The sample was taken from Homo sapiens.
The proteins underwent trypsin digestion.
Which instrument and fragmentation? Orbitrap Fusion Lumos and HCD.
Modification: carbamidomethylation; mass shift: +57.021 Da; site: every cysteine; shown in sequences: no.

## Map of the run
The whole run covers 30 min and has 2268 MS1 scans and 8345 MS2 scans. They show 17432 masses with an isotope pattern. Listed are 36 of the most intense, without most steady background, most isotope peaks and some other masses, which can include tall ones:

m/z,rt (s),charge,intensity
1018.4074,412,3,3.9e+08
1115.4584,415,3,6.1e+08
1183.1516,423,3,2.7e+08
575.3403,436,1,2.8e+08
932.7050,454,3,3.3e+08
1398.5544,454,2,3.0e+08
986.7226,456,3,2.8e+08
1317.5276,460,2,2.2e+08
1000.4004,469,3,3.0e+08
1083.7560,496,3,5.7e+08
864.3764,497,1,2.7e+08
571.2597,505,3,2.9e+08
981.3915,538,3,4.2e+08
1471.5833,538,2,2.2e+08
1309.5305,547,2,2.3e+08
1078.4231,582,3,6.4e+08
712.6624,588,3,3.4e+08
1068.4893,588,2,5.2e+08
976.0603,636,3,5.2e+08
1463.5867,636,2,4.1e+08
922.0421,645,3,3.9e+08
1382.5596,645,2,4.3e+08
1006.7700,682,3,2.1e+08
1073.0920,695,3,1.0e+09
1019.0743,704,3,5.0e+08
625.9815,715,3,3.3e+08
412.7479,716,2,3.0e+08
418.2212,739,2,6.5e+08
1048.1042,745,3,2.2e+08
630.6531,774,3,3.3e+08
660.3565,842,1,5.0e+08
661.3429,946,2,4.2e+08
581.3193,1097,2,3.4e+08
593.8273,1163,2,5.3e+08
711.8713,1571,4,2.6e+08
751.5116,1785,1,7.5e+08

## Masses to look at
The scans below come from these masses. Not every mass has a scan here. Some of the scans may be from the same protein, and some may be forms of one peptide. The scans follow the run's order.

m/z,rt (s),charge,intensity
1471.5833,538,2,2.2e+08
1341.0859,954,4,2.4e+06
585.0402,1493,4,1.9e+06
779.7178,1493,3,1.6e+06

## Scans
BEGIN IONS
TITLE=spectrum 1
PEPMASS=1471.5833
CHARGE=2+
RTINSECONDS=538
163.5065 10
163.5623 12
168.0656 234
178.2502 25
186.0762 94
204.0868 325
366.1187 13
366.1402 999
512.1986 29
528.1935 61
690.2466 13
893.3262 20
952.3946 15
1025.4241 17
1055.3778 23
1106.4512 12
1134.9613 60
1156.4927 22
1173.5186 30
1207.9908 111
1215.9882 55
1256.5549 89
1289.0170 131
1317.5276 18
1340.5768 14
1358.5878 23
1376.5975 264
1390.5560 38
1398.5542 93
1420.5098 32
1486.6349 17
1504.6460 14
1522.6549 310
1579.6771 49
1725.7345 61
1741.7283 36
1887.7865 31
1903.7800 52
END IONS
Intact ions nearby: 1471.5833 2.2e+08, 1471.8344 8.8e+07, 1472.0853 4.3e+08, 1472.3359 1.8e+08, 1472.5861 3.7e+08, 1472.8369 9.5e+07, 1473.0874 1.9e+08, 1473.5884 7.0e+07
Explained peaks: -
Leading candidate: unidentified

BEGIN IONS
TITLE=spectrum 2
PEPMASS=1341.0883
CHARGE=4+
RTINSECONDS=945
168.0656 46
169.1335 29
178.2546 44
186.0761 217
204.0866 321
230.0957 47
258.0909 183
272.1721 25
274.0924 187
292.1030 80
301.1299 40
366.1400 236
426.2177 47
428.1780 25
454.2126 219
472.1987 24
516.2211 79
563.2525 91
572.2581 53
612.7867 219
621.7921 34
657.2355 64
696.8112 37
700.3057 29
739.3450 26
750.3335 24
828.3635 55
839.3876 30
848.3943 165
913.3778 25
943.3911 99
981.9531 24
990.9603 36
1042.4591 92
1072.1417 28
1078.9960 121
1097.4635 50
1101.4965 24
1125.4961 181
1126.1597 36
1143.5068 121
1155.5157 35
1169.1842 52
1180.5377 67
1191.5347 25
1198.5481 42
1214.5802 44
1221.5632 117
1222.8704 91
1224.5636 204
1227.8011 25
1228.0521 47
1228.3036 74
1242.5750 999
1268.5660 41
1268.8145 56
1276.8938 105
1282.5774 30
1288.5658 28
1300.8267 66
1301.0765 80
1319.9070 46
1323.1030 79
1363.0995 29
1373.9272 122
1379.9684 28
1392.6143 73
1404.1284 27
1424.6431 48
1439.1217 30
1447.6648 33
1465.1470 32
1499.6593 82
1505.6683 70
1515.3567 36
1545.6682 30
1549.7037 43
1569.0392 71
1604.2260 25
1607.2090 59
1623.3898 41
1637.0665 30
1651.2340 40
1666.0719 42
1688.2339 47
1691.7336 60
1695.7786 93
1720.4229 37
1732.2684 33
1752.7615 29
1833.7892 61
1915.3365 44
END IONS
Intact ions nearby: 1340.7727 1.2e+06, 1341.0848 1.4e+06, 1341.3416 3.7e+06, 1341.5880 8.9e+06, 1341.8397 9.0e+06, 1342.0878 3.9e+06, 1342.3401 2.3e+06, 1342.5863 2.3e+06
Explained peaks: -
Leading candidate: no reliable match

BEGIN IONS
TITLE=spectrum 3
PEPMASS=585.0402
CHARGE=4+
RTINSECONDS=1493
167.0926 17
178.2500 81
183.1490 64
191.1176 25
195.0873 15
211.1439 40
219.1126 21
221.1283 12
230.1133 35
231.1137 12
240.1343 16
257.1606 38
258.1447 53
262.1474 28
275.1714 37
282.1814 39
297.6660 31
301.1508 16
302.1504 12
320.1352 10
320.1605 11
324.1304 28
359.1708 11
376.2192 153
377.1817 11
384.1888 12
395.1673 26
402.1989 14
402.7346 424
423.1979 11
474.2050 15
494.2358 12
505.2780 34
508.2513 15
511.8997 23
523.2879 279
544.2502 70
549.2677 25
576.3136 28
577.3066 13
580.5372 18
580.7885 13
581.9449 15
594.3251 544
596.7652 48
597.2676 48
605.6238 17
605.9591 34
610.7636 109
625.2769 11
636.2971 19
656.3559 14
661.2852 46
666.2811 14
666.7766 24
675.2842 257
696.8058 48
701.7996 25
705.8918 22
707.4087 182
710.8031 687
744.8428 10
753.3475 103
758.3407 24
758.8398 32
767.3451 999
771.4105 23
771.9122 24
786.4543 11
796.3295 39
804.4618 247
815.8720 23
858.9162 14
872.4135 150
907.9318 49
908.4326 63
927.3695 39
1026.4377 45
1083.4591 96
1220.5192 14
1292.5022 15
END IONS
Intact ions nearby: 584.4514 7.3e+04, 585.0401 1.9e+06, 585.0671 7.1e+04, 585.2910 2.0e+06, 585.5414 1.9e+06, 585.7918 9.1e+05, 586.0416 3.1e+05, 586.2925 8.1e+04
Explained peaks: {"GH-CO internal": 167.0926, "LP-CO internal": 183.1490, "AF-CO internal": 191.1176, "GH internal": 195.0873, "LP internal": 211.1439, "AF internal": 219.1126, "TQ internal": 230.1133, "y2-H2O": 257.1606, "y2-NH3": 258.1447, "y4++": 262.1474, "y2": 275.1714, "ALP internal": 282.1814, "y5++": 297.6660, "b3": 301.1508, "AFT-H2O internal": 302.1504, "AFT internal": 320.1605, "GHE internal": 324.1304, "FTQ-H2O internal": 359.1708, "y3": 376.2192, "FTQ internal": 377.1817, "b4-H2O": 384.1888, "GHEA internal": 395.1673, "b4": 402.1989, "y7++": 402.7346, "VGHE internal": 423.1979, "b13+++": 474.2050, "y4-H2O": 505.2780, "b14+++": 511.8997, "y4": 523.2879, "b15+++": 544.2502, "b5": 549.2677, "y5-H2O": 576.3136, "precursor-H2O++++": 580.5372, "precursor-NH3++++": 580.7885, "b16+++": 581.9449, "y5": 594.3251, "b17+++": 605.6238, "b17+++ isotope": 605.9591, "b11++": 610.7636, "b6": 636.2971, "y12++": 656.3559, "b12-H2O++": 666.2811, "b12-NH3++": 666.7766, "b12++": 675.2842, "b13-H2O++": 701.7996, "y13++": 705.8918, "y6": 707.4087, "b13++": 710.8031, "b14-H2O++": 758.3407, "b14-H2O++ isotope": 758.8398, "b14++": 767.3451, "y14++": 771.4105, "y14++ isotope": 771.9122, "y7-H2O": 786.4543, "b7": 796.3295, "y7": 804.4618, "b15++": 815.8720, "b16++": 872.4135, "b17++": 907.9318, "b17++ isotope": 908.4326, "b8": 927.3695, "b9": 1026.4377, "b10": 1083.4591, "b11": 1220.5192}
Leading candidate: KGDTFSCMVGHEALPLAFTQK
Certainty: 99%
Could also be: none found

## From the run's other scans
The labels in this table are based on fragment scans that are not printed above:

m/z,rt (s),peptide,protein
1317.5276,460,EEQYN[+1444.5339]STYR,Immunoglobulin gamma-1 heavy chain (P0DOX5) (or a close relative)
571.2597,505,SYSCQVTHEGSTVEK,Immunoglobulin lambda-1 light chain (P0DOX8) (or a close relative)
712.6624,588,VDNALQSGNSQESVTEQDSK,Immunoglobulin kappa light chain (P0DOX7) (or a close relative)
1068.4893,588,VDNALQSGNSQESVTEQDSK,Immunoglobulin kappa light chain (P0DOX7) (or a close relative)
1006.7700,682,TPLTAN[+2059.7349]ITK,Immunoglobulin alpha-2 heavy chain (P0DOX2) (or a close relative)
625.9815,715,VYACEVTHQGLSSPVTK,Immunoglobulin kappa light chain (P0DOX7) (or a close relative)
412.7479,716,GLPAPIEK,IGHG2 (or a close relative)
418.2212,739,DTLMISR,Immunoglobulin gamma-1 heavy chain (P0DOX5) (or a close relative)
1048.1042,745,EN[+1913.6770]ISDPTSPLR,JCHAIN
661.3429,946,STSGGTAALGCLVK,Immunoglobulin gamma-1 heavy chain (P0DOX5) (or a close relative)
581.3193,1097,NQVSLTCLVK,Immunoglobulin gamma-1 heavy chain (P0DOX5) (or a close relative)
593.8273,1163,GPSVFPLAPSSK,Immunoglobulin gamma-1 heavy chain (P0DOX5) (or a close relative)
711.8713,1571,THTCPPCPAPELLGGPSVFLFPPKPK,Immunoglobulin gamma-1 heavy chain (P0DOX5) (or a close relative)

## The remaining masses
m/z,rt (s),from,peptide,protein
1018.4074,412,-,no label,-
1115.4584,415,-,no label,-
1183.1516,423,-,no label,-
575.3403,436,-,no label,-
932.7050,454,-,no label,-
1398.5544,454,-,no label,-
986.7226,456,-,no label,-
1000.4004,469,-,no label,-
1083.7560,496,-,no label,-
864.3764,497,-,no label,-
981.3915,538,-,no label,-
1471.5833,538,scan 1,no label,-
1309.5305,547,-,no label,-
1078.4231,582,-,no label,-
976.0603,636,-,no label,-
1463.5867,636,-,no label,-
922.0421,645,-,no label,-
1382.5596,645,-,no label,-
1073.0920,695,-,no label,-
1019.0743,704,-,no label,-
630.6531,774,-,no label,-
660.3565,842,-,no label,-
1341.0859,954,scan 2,no label,-
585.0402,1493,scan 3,KGDTFSCMVGHEALPLAFTQK,IGHA1
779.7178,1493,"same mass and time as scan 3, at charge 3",KGDTFSCMVGHEALPLAFTQK,IGHA1
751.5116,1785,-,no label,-